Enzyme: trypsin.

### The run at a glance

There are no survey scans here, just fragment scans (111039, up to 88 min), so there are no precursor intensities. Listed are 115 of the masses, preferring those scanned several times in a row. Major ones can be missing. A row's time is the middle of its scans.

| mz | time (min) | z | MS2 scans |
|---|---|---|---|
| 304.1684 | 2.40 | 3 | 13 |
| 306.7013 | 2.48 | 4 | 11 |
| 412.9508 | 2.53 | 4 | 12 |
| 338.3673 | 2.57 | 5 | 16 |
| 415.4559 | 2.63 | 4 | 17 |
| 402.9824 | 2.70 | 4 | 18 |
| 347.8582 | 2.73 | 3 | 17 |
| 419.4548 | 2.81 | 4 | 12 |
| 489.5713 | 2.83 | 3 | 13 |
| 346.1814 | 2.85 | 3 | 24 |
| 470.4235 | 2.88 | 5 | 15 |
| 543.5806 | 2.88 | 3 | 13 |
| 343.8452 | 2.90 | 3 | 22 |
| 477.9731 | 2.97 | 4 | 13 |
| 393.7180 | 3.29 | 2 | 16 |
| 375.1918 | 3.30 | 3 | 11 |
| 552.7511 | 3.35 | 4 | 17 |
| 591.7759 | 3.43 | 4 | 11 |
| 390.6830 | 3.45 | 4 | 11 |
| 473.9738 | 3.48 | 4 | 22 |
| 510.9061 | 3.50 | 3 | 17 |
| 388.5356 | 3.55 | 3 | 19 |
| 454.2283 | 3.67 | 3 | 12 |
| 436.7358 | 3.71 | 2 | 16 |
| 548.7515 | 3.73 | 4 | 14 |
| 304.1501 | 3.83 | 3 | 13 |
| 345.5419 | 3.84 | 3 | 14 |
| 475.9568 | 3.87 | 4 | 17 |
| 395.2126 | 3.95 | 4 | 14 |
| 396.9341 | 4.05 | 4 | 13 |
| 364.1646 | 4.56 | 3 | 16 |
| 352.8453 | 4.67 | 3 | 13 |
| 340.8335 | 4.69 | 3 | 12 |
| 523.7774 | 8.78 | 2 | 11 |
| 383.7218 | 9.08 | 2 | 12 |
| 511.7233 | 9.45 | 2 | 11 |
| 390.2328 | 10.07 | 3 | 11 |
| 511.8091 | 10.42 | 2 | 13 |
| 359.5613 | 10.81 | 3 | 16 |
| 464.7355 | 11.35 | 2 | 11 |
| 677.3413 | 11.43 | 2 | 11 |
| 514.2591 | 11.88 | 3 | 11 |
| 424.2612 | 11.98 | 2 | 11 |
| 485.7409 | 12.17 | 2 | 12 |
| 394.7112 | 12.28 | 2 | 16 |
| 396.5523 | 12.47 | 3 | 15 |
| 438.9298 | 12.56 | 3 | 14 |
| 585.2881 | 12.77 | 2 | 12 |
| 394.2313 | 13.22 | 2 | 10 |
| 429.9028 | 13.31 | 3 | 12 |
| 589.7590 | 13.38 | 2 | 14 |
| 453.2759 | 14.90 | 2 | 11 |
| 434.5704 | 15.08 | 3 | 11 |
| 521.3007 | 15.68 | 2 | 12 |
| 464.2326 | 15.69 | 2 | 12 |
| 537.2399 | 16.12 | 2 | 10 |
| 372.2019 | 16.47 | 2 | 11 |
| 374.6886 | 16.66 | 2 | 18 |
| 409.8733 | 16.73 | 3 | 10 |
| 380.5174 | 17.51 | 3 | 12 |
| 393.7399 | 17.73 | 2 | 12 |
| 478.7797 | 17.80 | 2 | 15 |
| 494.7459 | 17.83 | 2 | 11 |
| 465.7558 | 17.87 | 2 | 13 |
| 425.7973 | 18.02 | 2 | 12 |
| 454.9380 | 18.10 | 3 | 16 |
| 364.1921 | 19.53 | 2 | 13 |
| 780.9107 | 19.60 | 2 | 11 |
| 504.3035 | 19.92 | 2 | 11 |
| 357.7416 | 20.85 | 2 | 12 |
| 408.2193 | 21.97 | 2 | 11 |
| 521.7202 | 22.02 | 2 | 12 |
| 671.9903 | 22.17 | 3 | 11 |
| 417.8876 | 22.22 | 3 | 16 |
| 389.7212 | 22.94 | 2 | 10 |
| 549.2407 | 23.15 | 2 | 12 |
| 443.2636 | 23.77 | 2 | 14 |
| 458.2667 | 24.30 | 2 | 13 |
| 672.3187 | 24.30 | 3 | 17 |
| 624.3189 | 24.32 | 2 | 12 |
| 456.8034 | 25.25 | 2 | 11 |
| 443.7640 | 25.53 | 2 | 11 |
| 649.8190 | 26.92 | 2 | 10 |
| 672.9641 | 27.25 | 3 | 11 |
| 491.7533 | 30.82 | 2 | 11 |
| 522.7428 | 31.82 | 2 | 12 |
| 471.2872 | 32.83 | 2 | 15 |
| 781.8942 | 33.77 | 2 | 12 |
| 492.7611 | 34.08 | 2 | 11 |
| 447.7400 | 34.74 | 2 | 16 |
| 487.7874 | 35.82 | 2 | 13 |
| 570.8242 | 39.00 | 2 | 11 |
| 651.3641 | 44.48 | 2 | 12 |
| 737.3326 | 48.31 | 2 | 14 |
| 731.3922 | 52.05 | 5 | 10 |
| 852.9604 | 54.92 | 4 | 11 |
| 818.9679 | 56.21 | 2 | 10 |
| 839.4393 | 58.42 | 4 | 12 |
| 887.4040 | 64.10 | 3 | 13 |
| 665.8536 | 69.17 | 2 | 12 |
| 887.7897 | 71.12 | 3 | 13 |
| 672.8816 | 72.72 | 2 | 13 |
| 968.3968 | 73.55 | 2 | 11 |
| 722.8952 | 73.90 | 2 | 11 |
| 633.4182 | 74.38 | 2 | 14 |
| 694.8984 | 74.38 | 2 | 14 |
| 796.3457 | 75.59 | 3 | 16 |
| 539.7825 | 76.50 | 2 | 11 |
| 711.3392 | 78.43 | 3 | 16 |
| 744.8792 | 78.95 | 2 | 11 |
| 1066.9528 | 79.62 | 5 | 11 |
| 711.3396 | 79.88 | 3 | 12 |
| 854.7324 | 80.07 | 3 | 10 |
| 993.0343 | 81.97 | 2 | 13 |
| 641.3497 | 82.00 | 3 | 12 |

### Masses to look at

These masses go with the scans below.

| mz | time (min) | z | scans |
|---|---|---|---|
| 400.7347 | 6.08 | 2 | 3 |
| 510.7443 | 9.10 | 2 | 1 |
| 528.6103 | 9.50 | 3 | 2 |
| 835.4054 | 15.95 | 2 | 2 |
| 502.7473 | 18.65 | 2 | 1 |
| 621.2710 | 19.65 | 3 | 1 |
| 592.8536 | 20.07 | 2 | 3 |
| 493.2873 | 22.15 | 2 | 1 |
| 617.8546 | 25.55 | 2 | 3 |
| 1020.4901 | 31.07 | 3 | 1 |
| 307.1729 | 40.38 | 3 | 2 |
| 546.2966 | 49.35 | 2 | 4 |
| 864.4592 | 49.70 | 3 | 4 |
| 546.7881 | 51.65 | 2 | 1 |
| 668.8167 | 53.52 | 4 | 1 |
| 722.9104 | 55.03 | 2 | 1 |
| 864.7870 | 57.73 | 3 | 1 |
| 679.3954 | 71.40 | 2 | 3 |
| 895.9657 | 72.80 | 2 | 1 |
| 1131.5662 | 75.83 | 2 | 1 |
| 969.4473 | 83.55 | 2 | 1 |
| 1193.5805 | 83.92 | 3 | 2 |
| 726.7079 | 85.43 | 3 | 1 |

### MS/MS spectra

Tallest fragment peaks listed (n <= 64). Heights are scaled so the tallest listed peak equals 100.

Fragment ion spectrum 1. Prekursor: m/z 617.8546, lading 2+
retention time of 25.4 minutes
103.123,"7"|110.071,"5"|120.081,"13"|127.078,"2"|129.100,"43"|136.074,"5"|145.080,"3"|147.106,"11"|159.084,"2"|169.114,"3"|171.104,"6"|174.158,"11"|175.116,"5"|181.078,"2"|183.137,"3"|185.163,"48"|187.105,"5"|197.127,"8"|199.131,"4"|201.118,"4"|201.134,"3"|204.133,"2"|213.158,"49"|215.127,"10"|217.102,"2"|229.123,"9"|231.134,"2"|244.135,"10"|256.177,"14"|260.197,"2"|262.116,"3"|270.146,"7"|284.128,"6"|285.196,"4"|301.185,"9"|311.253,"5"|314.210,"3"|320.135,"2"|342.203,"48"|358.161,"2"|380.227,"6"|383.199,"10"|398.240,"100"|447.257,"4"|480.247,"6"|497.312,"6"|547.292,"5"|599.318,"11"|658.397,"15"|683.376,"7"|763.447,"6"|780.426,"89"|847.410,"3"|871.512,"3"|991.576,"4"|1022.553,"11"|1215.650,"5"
Fragment ions: y2+ +GK = 204.133 | y3+ +P = 301.185 | y4+ +P = 398.240 | y5+ +V = 497.312 | y7+ +GE = 683.376 | y8+ +P = 780.426 | y9++ +I = 447.257 | y10+ +E = 1022.553 | b2+ +IV = 213.158 | b3+ +E = 342.203 | y2-NH3+ = 187.105 | y4-H2O+ = 380.227 | a2+ = 185.163 | a3+ = 314.210 | internal VP = 197.127 | internal PGEVP = 480.247
Leading candidate: IVEIPGEVPPGK (almost certain)

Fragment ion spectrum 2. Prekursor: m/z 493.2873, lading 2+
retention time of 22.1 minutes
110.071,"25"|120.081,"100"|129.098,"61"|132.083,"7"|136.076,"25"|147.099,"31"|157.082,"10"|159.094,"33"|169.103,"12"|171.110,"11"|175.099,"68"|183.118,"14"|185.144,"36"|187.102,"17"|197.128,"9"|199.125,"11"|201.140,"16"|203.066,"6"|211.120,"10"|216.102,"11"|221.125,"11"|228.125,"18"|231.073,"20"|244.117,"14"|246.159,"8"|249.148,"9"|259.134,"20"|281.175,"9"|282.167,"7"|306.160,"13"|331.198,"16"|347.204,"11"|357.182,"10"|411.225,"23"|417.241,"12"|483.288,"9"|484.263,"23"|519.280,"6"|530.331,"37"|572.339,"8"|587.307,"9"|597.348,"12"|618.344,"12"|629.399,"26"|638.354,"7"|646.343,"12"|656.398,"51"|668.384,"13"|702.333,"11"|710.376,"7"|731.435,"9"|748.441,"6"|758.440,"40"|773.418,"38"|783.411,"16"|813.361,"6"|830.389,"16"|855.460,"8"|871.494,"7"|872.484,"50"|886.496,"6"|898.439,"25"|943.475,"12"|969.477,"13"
Fragment ions: y3+ +LER = 417.241 | y4+ +L = 530.331 | y5+ +V = 629.399 | y6+ +E = 758.440 | y7+ +N = 872.484 | b3+ +INE = 357.182 | y7-NH3+ = 855.460
Leading candidate: INEVLLER (almost certain)
Further peaks fit a co-eluting peptide: FWSSADDALHTAR [z=3] - y3+ = 347.204 | y4+ = 484.263 | y5+ = 597.348 | y6+ = 668.384 | y7+ = 783.411 | y8+ = 898.439 | y9+ = 969.477

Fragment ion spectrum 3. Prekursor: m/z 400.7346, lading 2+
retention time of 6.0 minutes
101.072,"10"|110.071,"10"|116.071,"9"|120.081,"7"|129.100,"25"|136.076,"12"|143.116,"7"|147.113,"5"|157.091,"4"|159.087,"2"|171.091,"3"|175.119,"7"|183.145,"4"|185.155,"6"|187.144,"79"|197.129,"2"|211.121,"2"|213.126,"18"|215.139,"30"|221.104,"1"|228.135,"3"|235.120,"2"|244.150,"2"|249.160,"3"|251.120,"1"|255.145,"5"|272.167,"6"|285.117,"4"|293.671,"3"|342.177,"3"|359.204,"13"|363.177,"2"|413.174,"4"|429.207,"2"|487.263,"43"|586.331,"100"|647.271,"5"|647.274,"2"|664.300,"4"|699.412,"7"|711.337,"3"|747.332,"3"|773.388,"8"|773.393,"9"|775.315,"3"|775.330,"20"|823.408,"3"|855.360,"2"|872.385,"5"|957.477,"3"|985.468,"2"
Fragment ions: y1+ +R = 175.119 | y3+ +SP = 359.204 | y4+ +Q = 487.263 | y5+ +V = 586.331 | y5++ = 293.671 | y6+ +L = 699.412 | b2+ +TL = 215.139 | y2-NH3+ = 255.145 | y3-NH3+ = 342.177 | b2-H2O+ = 197.129 | a2+ = 187.144 | internal VQ = 228.135 | Imm-Q = 101.072
Leading candidate: TLVQSPR (almost certain)

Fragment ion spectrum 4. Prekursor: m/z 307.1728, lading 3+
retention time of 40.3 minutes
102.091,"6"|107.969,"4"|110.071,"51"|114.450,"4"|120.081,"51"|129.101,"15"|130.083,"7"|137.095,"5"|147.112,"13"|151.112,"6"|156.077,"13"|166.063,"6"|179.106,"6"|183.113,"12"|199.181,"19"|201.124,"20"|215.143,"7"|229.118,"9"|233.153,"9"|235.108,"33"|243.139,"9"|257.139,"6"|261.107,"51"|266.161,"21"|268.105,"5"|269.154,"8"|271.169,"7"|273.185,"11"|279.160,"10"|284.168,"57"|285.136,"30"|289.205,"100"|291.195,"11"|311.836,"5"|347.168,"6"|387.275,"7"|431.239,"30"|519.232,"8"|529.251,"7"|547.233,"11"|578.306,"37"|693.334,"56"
Fragment ions: y1+ +K = 147.112 | y2+ +H = 284.168 | y3+ +F = 431.239 | y4+ +F = 578.306 | y5+ +D = 693.334 | y5++ = 347.168 | y1-H2O+ = 129.101 | y2-H2O+ = 266.161 | a2+ = 199.181 | internal LD-CO = 201.124 | internal LD = 229.118 | internal FH-CO = 257.139 | internal FH = 285.136 | Imm-H = 110.071 | Imm-F = 120.081
Leading candidate: LLDFFHK (almost certain)

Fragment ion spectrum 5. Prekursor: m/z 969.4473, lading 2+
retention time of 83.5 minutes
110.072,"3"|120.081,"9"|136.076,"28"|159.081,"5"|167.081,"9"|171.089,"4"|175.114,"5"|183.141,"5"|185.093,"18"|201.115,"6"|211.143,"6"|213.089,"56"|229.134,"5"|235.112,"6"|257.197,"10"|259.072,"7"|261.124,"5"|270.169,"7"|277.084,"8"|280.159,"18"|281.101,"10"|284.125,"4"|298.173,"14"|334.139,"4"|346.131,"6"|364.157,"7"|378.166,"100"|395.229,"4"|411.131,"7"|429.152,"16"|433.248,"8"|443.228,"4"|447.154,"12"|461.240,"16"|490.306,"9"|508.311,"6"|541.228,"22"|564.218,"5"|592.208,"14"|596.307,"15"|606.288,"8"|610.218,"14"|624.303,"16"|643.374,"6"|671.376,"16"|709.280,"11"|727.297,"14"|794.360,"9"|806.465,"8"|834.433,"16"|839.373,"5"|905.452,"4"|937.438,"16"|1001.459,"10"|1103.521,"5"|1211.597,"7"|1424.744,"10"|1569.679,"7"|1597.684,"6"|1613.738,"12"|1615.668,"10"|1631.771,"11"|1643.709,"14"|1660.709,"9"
Fragment ions: y3+ +PDF = 378.166 | y4+ +Y = 541.228 | y8+ = 1001.459 | y10+ +PL = 1211.597 | b2+ +EM(ox) = 277.084 | b6+ = 727.297 | b8+ +PL = 937.438 | b2-H2O+ = 259.072 | b4-H2O+ = 447.154 | b5-H2O+ = 610.218 | b6-H2O+ = 709.280 | internal LPS = 298.173 | internal PLPS = 395.229 | internal TYVP = 461.240 | internal PLPSI = 508.311 | internal PSIYY = 624.303 | internal PLPSIY = 671.376 | Imm-F = 120.081 | Imm-Y = 136.076
Leading candidate: EM(ox)STYVPLPSIYYPDF (highly likely)

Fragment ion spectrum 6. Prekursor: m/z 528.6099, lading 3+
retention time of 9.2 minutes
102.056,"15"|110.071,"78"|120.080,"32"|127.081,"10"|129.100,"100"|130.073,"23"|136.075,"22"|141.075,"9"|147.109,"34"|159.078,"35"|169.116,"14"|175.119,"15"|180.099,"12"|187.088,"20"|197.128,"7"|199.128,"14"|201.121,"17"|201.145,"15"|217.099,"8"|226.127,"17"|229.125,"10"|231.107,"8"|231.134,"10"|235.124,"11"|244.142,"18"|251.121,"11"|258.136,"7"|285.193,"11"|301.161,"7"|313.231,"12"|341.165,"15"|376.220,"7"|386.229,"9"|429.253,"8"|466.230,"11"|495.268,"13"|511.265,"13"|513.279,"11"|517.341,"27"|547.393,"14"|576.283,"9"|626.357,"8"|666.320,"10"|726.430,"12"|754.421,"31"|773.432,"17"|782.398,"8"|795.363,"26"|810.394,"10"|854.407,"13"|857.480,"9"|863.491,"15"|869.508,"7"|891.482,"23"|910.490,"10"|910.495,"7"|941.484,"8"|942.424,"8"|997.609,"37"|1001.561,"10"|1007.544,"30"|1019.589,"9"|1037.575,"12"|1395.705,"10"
Fragment ions: y3+ +TQK = 376.220 | y4+ +H = 513.279 | y5+ +I = 626.357 | y6+ +F = 773.432 | y7+ +H = 910.490 | y8+ +P = 1007.544 | b5+ = 576.283 | b7+ +PH = 810.394 | y3-NH3++ = 180.099 | y4-H2O+ = 495.268 | a2+ = 159.078 | a7+ = 782.398 | Imm-H = 110.071 | Imm-F = 120.080
Leading candidate: DANKFPHFIHTQK at M+1 (highly likely)

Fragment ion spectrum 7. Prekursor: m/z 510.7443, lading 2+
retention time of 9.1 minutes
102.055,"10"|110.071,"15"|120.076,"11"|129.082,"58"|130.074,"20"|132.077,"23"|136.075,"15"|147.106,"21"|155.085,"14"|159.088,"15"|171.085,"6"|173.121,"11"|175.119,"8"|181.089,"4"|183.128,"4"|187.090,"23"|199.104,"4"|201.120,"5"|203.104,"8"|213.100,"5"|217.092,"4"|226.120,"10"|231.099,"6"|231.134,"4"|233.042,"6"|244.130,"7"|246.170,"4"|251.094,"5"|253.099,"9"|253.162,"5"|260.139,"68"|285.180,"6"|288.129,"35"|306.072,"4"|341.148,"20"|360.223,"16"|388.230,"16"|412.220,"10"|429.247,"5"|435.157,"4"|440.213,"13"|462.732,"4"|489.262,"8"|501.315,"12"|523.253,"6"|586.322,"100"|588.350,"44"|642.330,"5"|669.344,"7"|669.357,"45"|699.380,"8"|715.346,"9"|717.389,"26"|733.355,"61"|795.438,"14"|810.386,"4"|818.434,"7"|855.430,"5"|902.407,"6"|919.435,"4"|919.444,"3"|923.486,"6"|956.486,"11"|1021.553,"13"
Fragment ions: y3+ +NVK = 360.223 | y4+ +E = 489.262 | y5+ +P = 586.322 | y6+ +M(ox) = 733.355 | y7+ +W = 919.435 | b2+ +TW = 288.129 | y6-CH4SO+ = 669.357 | y6-H2O+ = 715.346 | y7-CH4SO+ = 855.430 | y7-NH3+ = 902.407 | a2+ = 260.139 | internal PENV = 440.213 | Imm-E = 102.055
Leading candidate: TWM(ox)PENVK (almost certain)

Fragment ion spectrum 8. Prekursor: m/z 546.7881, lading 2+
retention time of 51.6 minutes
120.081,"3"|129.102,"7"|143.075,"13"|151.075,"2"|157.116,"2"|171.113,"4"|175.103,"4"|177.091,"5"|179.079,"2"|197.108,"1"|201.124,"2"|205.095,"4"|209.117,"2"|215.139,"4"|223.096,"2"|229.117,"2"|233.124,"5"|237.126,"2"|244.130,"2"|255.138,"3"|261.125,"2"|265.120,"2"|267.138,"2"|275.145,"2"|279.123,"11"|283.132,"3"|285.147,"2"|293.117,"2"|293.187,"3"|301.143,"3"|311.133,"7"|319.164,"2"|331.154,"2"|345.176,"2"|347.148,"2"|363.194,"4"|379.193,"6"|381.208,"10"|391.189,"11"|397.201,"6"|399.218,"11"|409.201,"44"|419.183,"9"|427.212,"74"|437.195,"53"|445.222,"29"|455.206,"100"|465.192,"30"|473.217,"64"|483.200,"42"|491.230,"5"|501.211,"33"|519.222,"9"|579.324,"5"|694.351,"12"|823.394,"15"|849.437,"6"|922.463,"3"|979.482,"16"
Fragment ions: y5+ = 579.324 | y6+ +D = 694.351 | y7+ +Q(deam) = 823.394 | y8+ +V = 922.463 | y9+ +G = 979.482 | b2+ +LG = 171.113 | Imm-F = 120.081
Leading candidate: LGVQ(deam)DLFGSR (highly likely)

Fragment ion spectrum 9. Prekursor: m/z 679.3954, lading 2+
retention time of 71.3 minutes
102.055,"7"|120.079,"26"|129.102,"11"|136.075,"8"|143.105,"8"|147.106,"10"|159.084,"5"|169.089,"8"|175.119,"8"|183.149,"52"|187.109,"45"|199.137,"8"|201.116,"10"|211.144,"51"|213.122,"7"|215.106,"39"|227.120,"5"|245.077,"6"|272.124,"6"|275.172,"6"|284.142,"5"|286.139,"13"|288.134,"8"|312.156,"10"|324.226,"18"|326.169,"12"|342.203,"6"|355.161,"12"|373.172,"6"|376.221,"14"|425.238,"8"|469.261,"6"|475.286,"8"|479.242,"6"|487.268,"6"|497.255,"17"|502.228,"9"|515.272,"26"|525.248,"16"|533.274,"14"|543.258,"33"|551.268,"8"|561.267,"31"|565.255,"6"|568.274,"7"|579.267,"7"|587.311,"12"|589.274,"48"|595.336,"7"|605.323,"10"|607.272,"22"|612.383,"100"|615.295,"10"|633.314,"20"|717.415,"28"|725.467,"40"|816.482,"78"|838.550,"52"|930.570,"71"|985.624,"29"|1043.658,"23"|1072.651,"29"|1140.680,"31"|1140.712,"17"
Fragment ions: y1+ +R = 175.119 | y5+ = 612.383 | y6+ +I = 725.467 | y7+ +L = 838.550 | y8+ +F = 985.624 | y9+ +S = 1072.651 | b3+ +DVA = 286.139 | b4+ +S = 373.172 | b4-H2O+ = 355.161 | b5-H2O+ = 502.228 | a2+ = 187.109 | internal LIP = 324.226 | Imm-F = 120.079
Leading candidate: DVASFLIPQVIR (almost certain)

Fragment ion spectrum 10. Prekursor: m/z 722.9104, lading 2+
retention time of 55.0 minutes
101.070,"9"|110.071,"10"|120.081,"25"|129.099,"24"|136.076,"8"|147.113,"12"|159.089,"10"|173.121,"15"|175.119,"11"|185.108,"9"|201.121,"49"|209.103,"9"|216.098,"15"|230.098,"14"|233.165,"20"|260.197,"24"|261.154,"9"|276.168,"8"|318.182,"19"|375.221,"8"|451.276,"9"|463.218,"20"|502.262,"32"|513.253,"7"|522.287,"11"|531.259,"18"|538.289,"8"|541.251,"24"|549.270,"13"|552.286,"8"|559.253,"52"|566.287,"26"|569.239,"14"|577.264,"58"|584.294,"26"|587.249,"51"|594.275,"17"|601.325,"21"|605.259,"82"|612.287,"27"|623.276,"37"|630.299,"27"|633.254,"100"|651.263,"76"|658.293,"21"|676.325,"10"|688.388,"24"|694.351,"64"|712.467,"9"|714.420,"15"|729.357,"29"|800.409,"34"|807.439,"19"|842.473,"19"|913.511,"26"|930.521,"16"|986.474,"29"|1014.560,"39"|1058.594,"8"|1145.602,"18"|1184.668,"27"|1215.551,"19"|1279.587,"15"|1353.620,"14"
Fragment ions: y1+ +R = 175.119 | y2+ +T = 276.168 | y4+ +PE = 502.262 | y5+ +V = 601.325 | y6+ +L = 714.420 | y7+ +Q = 842.473 | y8+ +A = 913.511 | y9+ +T = 1014.560 | y11+ +GL = 1184.668 | b3+ +FLG = 318.182 | a2+ = 233.165 | Imm-Q = 101.070 | Imm-F = 120.081
Leading candidate: FLGLTAQLVPETR (almost certain)
Further peaks fit a co-eluting peptide: HAIETAAISQSQEIAEDLLK [z=3] - y1+ = 147.113 | b2+ = 209.103 | y2+ = 260.197 | y6+ = 688.388 | b7+ = 694.351 | b8+ = 807.439 | y8+ = 930.521 | y10+ = 1145.602

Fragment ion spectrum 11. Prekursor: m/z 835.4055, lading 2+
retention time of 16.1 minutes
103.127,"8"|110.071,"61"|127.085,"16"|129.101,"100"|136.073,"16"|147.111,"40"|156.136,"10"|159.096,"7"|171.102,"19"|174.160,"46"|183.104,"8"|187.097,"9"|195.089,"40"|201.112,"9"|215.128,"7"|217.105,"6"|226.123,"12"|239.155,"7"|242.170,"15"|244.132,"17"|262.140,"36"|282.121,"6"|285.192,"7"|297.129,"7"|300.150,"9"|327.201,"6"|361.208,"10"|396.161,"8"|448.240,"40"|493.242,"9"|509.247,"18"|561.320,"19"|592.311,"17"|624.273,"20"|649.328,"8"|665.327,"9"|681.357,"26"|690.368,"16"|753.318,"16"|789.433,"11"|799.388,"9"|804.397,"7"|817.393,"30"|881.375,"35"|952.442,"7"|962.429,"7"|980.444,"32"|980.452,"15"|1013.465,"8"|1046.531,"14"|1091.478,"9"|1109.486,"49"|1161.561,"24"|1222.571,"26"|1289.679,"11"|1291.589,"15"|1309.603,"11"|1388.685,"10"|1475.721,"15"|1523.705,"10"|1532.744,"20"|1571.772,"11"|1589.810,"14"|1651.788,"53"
Fragment ions: y1+ +K = 147.111 | y2+ +D = 262.140 | y3+ +V = 361.208 | y4+ +S = 448.240 | y5+ +I = 561.320 | y6+ +E = 690.368 | y7+ +V = 789.433 | y9+ +EQ = 1046.531 | y10+ +D = 1161.561 | y12+ +NI = 1388.685 | y13+ +S = 1475.721 | y14+ +G = 1532.744 | b2+ +HG = 195.089 | b3+ +S = 282.121 | b4+ +N = 396.161 | b5+ +I = 509.247 | b6+ +D = 624.273 | b7+ +E = 753.318 | b8+ +Q = 881.375 | b9+ +V = 980.444 | b10+ +E = 1109.486 | b11+ +I = 1222.571 | b12+ +S = 1309.603 | b14+ +VD = 1523.705 | y1-H2O+ = 129.101 | y2-H2O+ = 244.132 | b9-H2O+ = 962.429 | b10-H2O+ = 1091.478 | b12-H2O+ = 1291.589 | a9+ = 952.442 | Imm-H = 110.071
Leading candidate: HGSNIDEQVEISVDK (almost certain)

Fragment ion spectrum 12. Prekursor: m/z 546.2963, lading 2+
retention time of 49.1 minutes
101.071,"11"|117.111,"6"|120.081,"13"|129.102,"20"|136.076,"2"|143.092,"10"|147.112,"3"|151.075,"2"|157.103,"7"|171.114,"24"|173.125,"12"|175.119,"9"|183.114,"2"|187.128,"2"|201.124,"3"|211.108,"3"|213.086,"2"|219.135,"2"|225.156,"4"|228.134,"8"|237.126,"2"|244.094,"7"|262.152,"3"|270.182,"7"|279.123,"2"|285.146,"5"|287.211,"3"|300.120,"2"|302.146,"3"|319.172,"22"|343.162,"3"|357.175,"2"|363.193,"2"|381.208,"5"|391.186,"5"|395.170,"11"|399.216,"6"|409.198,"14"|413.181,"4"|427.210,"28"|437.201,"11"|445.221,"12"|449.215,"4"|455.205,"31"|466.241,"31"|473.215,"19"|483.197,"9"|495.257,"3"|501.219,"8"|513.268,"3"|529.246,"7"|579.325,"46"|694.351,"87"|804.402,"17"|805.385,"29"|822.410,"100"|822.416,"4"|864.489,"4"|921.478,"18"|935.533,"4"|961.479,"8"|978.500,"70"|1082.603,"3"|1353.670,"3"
Compared with scan 8, this peptide measures about 0.98 Da lighter. The peaks in common include that scan's b2+, y5+ and y6+. Moved by the same mass: scan 8's y7+ to 822.410, y8+ to 921.478, y9+ to 978.500.
Fragment ions: y1+ +R = 175.119 | y2+ +S = 262.152 | y3+ +G = 319.172 | y4+ +F = 466.241 | y5+ +L = 579.325 | y6+ +D = 694.351 | y7+ +Q = 822.410 | y8+ +V = 921.478 | y9+ +G = 978.500 | b2+ +LG = 171.114 | b3+ +V = 270.182 | b5+ +QD = 513.268 | y3-NH3+ = 302.146 | y4-NH3+ = 449.215 | y7-H2O+ = 804.402 | y7-NH3+ = 805.385 | y9-NH3+ = 961.479 | b4-NH3+ = 381.208 | b5-H2O+ = 495.257 | internal VQ = 228.134 | internal QD = 244.094 | internal VQD = 343.162 | internal QDL = 357.175 | Imm-Q = 101.071 | Imm-F = 120.081
Leading candidate: LGVQDLFGSR (almost certain)

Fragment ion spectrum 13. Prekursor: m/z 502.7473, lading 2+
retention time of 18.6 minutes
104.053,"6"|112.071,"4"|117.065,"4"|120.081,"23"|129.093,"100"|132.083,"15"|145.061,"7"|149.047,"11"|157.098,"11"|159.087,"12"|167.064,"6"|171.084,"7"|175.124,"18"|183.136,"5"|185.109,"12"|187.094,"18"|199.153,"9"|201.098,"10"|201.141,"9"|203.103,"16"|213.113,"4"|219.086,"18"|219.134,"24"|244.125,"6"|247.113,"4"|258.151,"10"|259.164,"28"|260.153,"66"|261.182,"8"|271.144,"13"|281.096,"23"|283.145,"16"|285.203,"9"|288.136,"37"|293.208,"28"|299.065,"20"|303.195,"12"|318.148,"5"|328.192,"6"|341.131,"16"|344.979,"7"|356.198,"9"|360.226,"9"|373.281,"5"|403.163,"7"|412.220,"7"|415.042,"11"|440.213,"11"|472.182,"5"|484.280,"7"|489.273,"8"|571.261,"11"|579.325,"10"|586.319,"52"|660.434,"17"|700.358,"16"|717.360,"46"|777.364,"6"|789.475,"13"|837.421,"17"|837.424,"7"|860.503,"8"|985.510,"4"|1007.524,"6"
Relative to scan 7, this peptide measures about 15.99 Da lighter. The peaks in common include scan 7's b2+, y3+, y4+ and y5+. Moved by the same mass: scan 7's y6+ to 717.360.
Fragment ions: y3+ +NVK = 360.226 | y4+ +E = 489.273 | y5+ +P = 586.319 | y6+ +M = 717.360 | b2+ +TW = 288.136 | Imm-M = 104.053
Leading candidate: TWMPENVK (highly likely)

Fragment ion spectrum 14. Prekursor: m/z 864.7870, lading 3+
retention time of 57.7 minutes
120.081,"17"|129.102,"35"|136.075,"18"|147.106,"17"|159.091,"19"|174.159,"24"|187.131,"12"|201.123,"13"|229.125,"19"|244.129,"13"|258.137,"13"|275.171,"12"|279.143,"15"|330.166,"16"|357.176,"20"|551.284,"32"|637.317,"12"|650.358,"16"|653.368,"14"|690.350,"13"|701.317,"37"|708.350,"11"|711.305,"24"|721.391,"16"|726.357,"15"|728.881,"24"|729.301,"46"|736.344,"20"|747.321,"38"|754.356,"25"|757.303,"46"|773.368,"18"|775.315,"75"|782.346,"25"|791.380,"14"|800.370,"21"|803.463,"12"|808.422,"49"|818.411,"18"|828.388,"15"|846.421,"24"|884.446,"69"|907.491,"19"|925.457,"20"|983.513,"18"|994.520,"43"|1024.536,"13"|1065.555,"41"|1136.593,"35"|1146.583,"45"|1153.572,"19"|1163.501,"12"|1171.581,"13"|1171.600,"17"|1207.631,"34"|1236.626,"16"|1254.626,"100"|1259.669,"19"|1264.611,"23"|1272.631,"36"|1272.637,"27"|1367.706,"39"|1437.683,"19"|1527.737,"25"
Fragment ions: y2+ +QK = 275.171 | y4+ +FE = 551.284 | y5+ +V = 650.358 | y6+ +A = 721.391 | y7+ +S = 808.422 | y8+ +V = 907.491 | y9+ +S = 994.520 | y10+ +A = 1065.555 | y11+ +A = 1136.593 | y12+ +A = 1207.631 | b3+ +N(deam)LT = 330.166 | b11+ = 1171.581 | b12+ +T = 1272.631 | b14++ +IA = 728.881 | y1-H2O+ = 129.102 | b10-H2O+ = 1024.536 | b11-H2O+ = 1153.572 | b12-H2O+ = 1254.626 | b13-H2O+ = 1367.706 | b18-NH3++ = 884.446 | a2+ = 201.123 | Imm-F = 120.081
Leading candidate: N(deam)LTPKPTSTTETIAAASVSAVFEQK (almost certain)

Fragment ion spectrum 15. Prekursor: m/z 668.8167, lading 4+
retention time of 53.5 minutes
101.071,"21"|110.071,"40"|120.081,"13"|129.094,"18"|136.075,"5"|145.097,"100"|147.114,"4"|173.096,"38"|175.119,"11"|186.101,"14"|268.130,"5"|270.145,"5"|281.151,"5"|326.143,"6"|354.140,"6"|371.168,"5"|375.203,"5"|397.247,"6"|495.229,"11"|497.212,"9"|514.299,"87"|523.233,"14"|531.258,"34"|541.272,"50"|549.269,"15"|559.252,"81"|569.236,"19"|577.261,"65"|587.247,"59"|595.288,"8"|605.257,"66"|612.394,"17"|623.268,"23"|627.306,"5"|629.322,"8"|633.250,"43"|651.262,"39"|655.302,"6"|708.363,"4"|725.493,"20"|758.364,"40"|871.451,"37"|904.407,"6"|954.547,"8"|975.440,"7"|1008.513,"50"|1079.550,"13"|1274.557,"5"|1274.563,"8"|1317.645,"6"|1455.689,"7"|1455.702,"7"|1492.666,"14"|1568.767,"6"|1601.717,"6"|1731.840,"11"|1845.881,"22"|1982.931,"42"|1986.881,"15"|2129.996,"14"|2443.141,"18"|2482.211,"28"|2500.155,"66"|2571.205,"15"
Fragment ions: y1+ +R = 175.119 | y4+ +PLE = 514.299 | y5+ +D = 629.322 | y6+ +E = 758.364 | y7+ +I = 871.451 | y8+ +H = 1008.513 | y9+ +A = 1079.550 | y12+ +NDF = 1455.689 | y13+ +I = 1568.767 | y14+ +Y = 1731.840 | y15+ +N = 1845.881 | y16+ +H = 1982.931 | y17+ +F = 2129.996 | y21+ = 2443.141 | y22+ +G = 2500.155 | y23+ +A = 2571.205 | y6-NH3++ = 371.168 | a2+ = 145.097 | Imm-H = 110.071 | Imm-F = 120.081 | Imm-Y = 136.075
Leading candidate: TAGGNAAFHNYINDFAHIEDPLER (almost certain)

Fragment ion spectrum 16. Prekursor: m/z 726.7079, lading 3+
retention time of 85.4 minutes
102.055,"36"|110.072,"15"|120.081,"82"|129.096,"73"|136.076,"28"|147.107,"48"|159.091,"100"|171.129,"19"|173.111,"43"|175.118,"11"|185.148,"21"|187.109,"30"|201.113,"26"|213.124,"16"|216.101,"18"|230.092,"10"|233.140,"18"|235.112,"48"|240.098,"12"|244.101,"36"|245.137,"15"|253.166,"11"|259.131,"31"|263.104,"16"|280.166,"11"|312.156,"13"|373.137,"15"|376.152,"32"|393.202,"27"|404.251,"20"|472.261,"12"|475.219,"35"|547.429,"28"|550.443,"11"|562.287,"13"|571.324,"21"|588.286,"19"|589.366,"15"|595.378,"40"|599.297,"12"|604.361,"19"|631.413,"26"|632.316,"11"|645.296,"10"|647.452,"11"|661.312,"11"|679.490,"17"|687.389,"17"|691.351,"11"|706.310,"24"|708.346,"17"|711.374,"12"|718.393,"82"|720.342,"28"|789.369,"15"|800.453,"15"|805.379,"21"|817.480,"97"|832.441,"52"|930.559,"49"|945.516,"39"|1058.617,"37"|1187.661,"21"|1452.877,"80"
Fragment ions: y4+ = 404.251 | y6+ +SL = 604.361 | y8+ +VN = 817.480 | y9+ +I = 930.559 | y10+ +Q = 1058.617 | y11+ +E = 1187.661 | b3+ +NEE = 373.137 | b6+ +SFV = 706.310 | b7+ +V = 805.379 | y8-NH3+ = 800.453 | a2+ = 216.101 | Imm-E = 102.055 | Imm-F = 120.081 | Imm-W = 159.091
Leading candidate: NEESFVVWEQIVNSLGSLK (almost certain)

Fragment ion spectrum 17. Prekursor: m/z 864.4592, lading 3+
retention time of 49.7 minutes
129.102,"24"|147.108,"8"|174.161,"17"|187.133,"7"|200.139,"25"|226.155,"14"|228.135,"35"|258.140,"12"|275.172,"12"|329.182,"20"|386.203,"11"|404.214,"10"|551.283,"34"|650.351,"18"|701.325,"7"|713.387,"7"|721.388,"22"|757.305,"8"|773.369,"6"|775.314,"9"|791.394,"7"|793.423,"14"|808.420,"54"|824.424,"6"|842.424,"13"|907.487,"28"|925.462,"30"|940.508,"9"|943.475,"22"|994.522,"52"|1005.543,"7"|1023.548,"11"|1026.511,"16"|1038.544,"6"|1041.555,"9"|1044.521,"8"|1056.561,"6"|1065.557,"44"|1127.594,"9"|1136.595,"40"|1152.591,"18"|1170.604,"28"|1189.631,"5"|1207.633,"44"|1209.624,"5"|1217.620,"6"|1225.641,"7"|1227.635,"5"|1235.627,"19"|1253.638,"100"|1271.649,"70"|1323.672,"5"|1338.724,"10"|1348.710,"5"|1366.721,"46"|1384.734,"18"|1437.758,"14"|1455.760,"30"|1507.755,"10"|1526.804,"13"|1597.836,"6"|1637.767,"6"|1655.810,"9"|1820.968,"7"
Relative to scan 14, the neutral mass is about 0.98 Da lighter. Recurring here: scan 14's y5+, y6+, y7+, y8+, y9+, y10+, y11+ and y12+. Moved by the same mass: scan 14's b3+ to 329.182, b11+ to 1170.604, b12+ to 1271.649.
Fragment ions: y2+ +QK = 275.172 | y3+ +E = 404.214 | y4+ +F = 551.283 | y5+ +V = 650.351 | y6+ +A = 721.388 | y7+ +S = 808.420 | y8+ +V = 907.487 | y9+ +S = 994.522 | y10+ +A = 1065.557 | y11+ +A = 1136.595 | y12+ +A = 1207.633 | b2+ +NL = 228.135 | b3+ +T = 329.182 | b9+ = 940.508 | b10+ +T = 1041.555 | b11+ +E = 1170.604 | b12+ +T = 1271.649 | b13+ +I = 1384.734 | b14+ +A = 1455.760 | b15+ +A = 1526.804 | b16+ +A = 1597.836 | y1-H2O+ = 129.102 | y3-H2O+ = 386.203 | y7-NH3+ = 791.394 | y12-H2O+ = 1189.631 | b10-H2O+ = 1023.548 | b11-H2O+ = 1152.591 | b12-H2O+ = 1253.638 | b13-H2O+ = 1366.721 | b14-H2O+ = 1437.758 | a2+ = 200.139 | internal PK = 226.155
Leading candidate: NLTPKPTSTTETIAAASVSAVFEQK (almost certain)

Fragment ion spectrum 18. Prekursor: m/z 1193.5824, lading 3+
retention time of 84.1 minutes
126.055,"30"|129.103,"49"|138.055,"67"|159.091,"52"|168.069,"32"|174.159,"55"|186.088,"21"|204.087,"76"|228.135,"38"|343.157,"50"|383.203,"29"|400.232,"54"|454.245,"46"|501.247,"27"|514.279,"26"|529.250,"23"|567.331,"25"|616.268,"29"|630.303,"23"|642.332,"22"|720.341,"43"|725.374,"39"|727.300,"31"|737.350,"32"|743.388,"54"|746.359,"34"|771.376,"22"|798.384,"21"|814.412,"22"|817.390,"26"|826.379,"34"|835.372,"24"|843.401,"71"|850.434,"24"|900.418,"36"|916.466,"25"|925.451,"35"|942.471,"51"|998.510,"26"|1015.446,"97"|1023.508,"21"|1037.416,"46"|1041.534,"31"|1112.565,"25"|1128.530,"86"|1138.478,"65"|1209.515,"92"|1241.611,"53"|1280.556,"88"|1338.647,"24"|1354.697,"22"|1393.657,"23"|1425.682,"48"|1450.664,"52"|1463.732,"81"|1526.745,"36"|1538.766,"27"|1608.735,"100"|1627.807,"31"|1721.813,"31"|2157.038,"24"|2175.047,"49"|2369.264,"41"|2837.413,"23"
Fragment ions: y6+ = 720.341 | y7+ +D = 835.372 | y9+ +SD = 1037.416 | y10+ +T = 1138.478 | y11+ +A = 1209.515 | y12+ +A = 1280.556 | y13+ +L = 1393.657 | y14+ +G = 1450.664 | y16+ +GT = 1608.735 | y17+ +I = 1721.813 | y21+ = 2175.047 | b2+ +VQ = 228.135 | b3+ +D = 343.157 | b4+ +W = 529.250 | b7+ +TNV = 843.401 | b8+ +V = 942.471 | b9+ +V = 1041.534 | b10+ +A = 1112.565 | y21-H2O+ = 2157.038 | b6-NH3+ = 727.300 | b7-NH3+ = 826.379 | b8-NH3+ = 925.451 | b9-H2O+ = 1023.508 | a4+ = 501.247 | internal PVWA = 454.245 | internal PVWAI = 567.331 | Imm-W = 159.091
Leading candidate: VQDWTNVVVAYEPVWAIGTGLAATSDDAQDIHH (almost certain)

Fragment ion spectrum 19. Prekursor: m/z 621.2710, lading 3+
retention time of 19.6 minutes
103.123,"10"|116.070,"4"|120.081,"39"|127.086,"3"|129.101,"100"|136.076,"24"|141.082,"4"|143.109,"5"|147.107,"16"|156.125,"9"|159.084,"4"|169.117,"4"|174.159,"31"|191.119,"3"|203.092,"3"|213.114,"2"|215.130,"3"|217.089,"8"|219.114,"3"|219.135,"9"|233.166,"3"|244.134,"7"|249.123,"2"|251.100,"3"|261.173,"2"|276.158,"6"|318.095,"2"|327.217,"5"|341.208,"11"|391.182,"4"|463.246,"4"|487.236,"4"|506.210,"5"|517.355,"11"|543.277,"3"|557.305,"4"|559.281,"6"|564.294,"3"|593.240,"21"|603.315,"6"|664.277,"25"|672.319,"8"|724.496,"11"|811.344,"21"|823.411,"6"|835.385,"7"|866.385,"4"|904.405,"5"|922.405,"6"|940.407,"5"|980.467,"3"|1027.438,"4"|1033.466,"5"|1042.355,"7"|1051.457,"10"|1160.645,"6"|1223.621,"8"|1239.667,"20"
Fragment ions: y2+ +EK = 276.158 | y3+ +D = 391.182 | y4+ +D = 506.210 | y5+ +S = 593.240 | y6+ +A = 664.277 | y7+ +F = 811.344 | b5+ = 543.277 | b6+ +E = 672.319 | b7+ +Y = 835.385 | b8+ +S = 922.405 | b9+ +E = 1051.457 | y1-H2O+ = 129.101 | b8-H2O+ = 904.405 | internal SDD = 318.095 | Imm-F = 120.081 | Imm-Y = 136.076
Leading candidate: GKLDEEYSEFASDDEK (almost certain)

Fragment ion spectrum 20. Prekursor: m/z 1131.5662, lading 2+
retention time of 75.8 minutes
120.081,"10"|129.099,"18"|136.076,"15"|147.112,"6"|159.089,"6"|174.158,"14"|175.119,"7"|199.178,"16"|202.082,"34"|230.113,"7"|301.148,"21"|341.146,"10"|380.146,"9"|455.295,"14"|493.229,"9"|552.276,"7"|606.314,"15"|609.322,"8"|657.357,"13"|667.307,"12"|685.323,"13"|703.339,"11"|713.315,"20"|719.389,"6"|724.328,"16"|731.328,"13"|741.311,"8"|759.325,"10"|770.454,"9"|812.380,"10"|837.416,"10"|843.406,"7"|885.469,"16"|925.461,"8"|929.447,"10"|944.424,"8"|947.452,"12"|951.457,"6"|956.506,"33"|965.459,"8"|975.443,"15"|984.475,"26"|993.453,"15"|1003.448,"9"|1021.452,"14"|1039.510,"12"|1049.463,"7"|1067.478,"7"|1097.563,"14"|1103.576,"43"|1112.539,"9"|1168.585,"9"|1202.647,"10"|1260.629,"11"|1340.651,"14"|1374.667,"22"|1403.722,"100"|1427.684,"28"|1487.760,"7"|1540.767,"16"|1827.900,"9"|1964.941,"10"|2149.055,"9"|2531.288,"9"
Fragment ions: y1+ +K = 147.112 | y5+ = 657.357 | y6+ +L = 770.454 | y7+ +D = 885.469 | y8+ +A = 956.506 | y9+ +F = 1103.576 | y10+ +V = 1202.647 | y12+ +SN = 1403.722 | b7+ = 731.328 | b7-H2O+ = 713.315 | b9-NH3+ = 929.447 | a7+ = 703.339 | internal SNV = 301.148 | Imm-F = 120.081 | Imm-Y = 136.076
Leading candidate: FNGSPDIKSNVFADLSLYFK (highly likely)

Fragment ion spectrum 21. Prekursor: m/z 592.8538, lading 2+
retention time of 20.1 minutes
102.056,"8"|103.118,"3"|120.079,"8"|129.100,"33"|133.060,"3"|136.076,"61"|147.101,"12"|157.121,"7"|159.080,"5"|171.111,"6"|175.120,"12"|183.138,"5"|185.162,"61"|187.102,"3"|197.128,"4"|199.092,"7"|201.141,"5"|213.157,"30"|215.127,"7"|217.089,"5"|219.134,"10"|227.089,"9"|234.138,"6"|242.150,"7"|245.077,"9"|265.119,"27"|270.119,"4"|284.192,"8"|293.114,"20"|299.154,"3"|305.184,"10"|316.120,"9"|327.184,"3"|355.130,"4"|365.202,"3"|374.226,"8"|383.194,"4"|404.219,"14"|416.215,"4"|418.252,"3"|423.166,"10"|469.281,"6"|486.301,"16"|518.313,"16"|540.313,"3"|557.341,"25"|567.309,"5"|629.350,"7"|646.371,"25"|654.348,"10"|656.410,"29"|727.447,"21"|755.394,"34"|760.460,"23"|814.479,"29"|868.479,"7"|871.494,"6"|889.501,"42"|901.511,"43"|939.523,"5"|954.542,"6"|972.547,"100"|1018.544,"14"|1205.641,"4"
Fragment ions: y1+ +R = 175.120 | y4+ +PTL = 486.301 | y5+ +A = 557.341 | y6+ +V = 656.410 | y7+ +A = 727.447 | y8+ +S = 814.479 | y9+ +S = 901.511 | y10+ +A = 972.547 | y4-NH3+ = 469.281 | y5-NH3+ = 540.313 | y10-H2O+ = 954.542 | internal AVA = 242.150
Leading candidate: VIASSAVAPTLR (almost certain)

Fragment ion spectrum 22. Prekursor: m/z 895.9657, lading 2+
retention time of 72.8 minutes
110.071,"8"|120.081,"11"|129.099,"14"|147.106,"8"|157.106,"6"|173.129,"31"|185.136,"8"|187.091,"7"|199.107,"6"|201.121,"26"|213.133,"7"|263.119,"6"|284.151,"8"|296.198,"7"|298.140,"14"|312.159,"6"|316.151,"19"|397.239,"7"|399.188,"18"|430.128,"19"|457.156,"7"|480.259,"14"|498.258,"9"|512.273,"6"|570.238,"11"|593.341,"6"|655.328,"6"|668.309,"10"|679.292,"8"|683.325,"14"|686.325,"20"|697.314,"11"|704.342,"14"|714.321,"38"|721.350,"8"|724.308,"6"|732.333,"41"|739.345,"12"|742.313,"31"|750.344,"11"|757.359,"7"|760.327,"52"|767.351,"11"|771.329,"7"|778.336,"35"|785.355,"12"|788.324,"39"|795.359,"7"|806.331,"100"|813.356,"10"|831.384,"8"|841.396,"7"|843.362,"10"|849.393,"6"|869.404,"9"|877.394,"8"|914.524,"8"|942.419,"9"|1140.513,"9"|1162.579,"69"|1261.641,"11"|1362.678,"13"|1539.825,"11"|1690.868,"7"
Fragment ions: y3+ +WFK = 480.259 | y4+ +L = 593.341 | y9+ = 1162.579 | y10+ +V = 1261.641 | y11+ +T = 1362.678 | b2+ +LS = 201.121 | b3+ +D = 316.151 | b3-H2O+ = 298.140 | b5-H2O+ = 512.273 | a2+ = 173.129 | internal PDED = 457.156 | internal PDEDL = 570.238 | internal PDEDLL = 683.325 | Imm-F = 120.081
Leading candidate: LSDITVPDEDLLWFK (almost certain)

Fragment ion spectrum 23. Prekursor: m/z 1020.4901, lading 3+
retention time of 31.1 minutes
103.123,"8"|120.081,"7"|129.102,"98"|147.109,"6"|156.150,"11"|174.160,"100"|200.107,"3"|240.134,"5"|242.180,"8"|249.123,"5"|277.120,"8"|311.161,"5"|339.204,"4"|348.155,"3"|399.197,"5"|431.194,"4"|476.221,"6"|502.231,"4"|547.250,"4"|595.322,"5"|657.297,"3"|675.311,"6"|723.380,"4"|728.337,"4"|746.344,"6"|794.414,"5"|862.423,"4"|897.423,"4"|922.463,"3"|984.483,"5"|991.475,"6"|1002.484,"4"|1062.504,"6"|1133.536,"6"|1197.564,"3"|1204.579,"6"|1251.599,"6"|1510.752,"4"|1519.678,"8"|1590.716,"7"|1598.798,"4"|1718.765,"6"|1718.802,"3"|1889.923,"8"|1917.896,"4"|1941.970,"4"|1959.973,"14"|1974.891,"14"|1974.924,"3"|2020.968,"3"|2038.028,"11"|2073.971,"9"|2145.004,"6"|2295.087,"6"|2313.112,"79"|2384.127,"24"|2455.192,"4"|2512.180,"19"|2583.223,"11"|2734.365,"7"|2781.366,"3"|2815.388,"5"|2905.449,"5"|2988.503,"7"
Fragment ions: y7+ = 862.423 | y8+ +E = 991.475 | y9+ +A = 1062.504 | y10+ +A = 1133.536 | y11+ +A = 1204.579 | y14+ +GEE = 1519.678 | y15+ +A = 1590.716 | y17+ +GA = 1718.765 | y20+ +GAA = 1917.896 | y21+ +G = 1974.891 | y22+ +V = 2073.971 | y23+ +A = 2145.004 | y25+ +PA = 2313.112 | y26+ +A = 2384.127 | y27+ +A = 2455.192 | y28+ +G = 2512.180 | b2+ +FE = 277.120 | b3+ +A = 348.155 | b5+ +GA = 476.221 | b6+ +A = 547.250 | b8+ +GA = 675.311 | b9+ +A = 746.344 | b30+ = 2583.223 | y1-H2O+ = 129.102 | y25-H2O+ = 2295.087 | b8-H2O+ = 657.297 | b9-H2O+ = 728.337 | b16-H2O+ = 1251.599 | a2+ = 249.123 | internal AAP = 240.134 | internal PAAV = 339.204 | Imm-F = 120.081
Leading candidate: FEAGAAGAAPAAVGGAAGAAGEEAAAEEKEEEAK at M+1 (highly likely)

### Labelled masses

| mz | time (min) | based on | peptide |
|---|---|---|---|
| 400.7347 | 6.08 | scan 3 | TLVQSPR |
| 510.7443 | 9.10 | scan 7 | TWM(ox)PENVK |
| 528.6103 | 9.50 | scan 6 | DANKFPHFIHTQK at M+1 |
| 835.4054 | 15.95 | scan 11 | HGSNIDEQVEISVDK |
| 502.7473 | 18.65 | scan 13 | TWMPENVK |
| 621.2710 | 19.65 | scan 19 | GKLDEEYSEFASDDEK |
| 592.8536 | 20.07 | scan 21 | VIASSAVAPTLR |
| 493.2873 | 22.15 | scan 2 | INEVLLER |
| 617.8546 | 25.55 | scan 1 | IVEIPGEVPPGK |
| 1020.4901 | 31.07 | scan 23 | FEAGAAGAAPAAVGGAAGAAGEEAAAEEKEEEAK at M+1 |
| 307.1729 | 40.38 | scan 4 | LLDFFHK |
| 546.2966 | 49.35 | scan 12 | LGVQDLFGSR |
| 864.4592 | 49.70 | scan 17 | NLTPKPTSTTETIAAASVSAVFEQK |
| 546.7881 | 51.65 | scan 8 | LGVQ(deam)DLFGSR |
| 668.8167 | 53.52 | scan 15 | TAGGNAAFHNYINDFAHIEDPLER |
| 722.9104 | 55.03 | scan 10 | FLGLTAQLVPETR |
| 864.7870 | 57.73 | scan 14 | N(deam)LTPKPTSTTETIAAASVSAVFEQK |
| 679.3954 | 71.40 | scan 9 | DVASFLIPQVIR |
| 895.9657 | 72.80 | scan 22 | LSDITVPDEDLLWFK |
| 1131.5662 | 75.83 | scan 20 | FNGSPDIKSNVFADLSLYFK |
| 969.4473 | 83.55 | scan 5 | EM(ox)STYVPLPSIYYPDF |
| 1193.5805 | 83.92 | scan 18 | VQDWTNVVVAYEPVWAIGTGLAATSDDAQDIHH |
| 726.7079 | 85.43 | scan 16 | NEESFVVWEQIVNSLGSLK |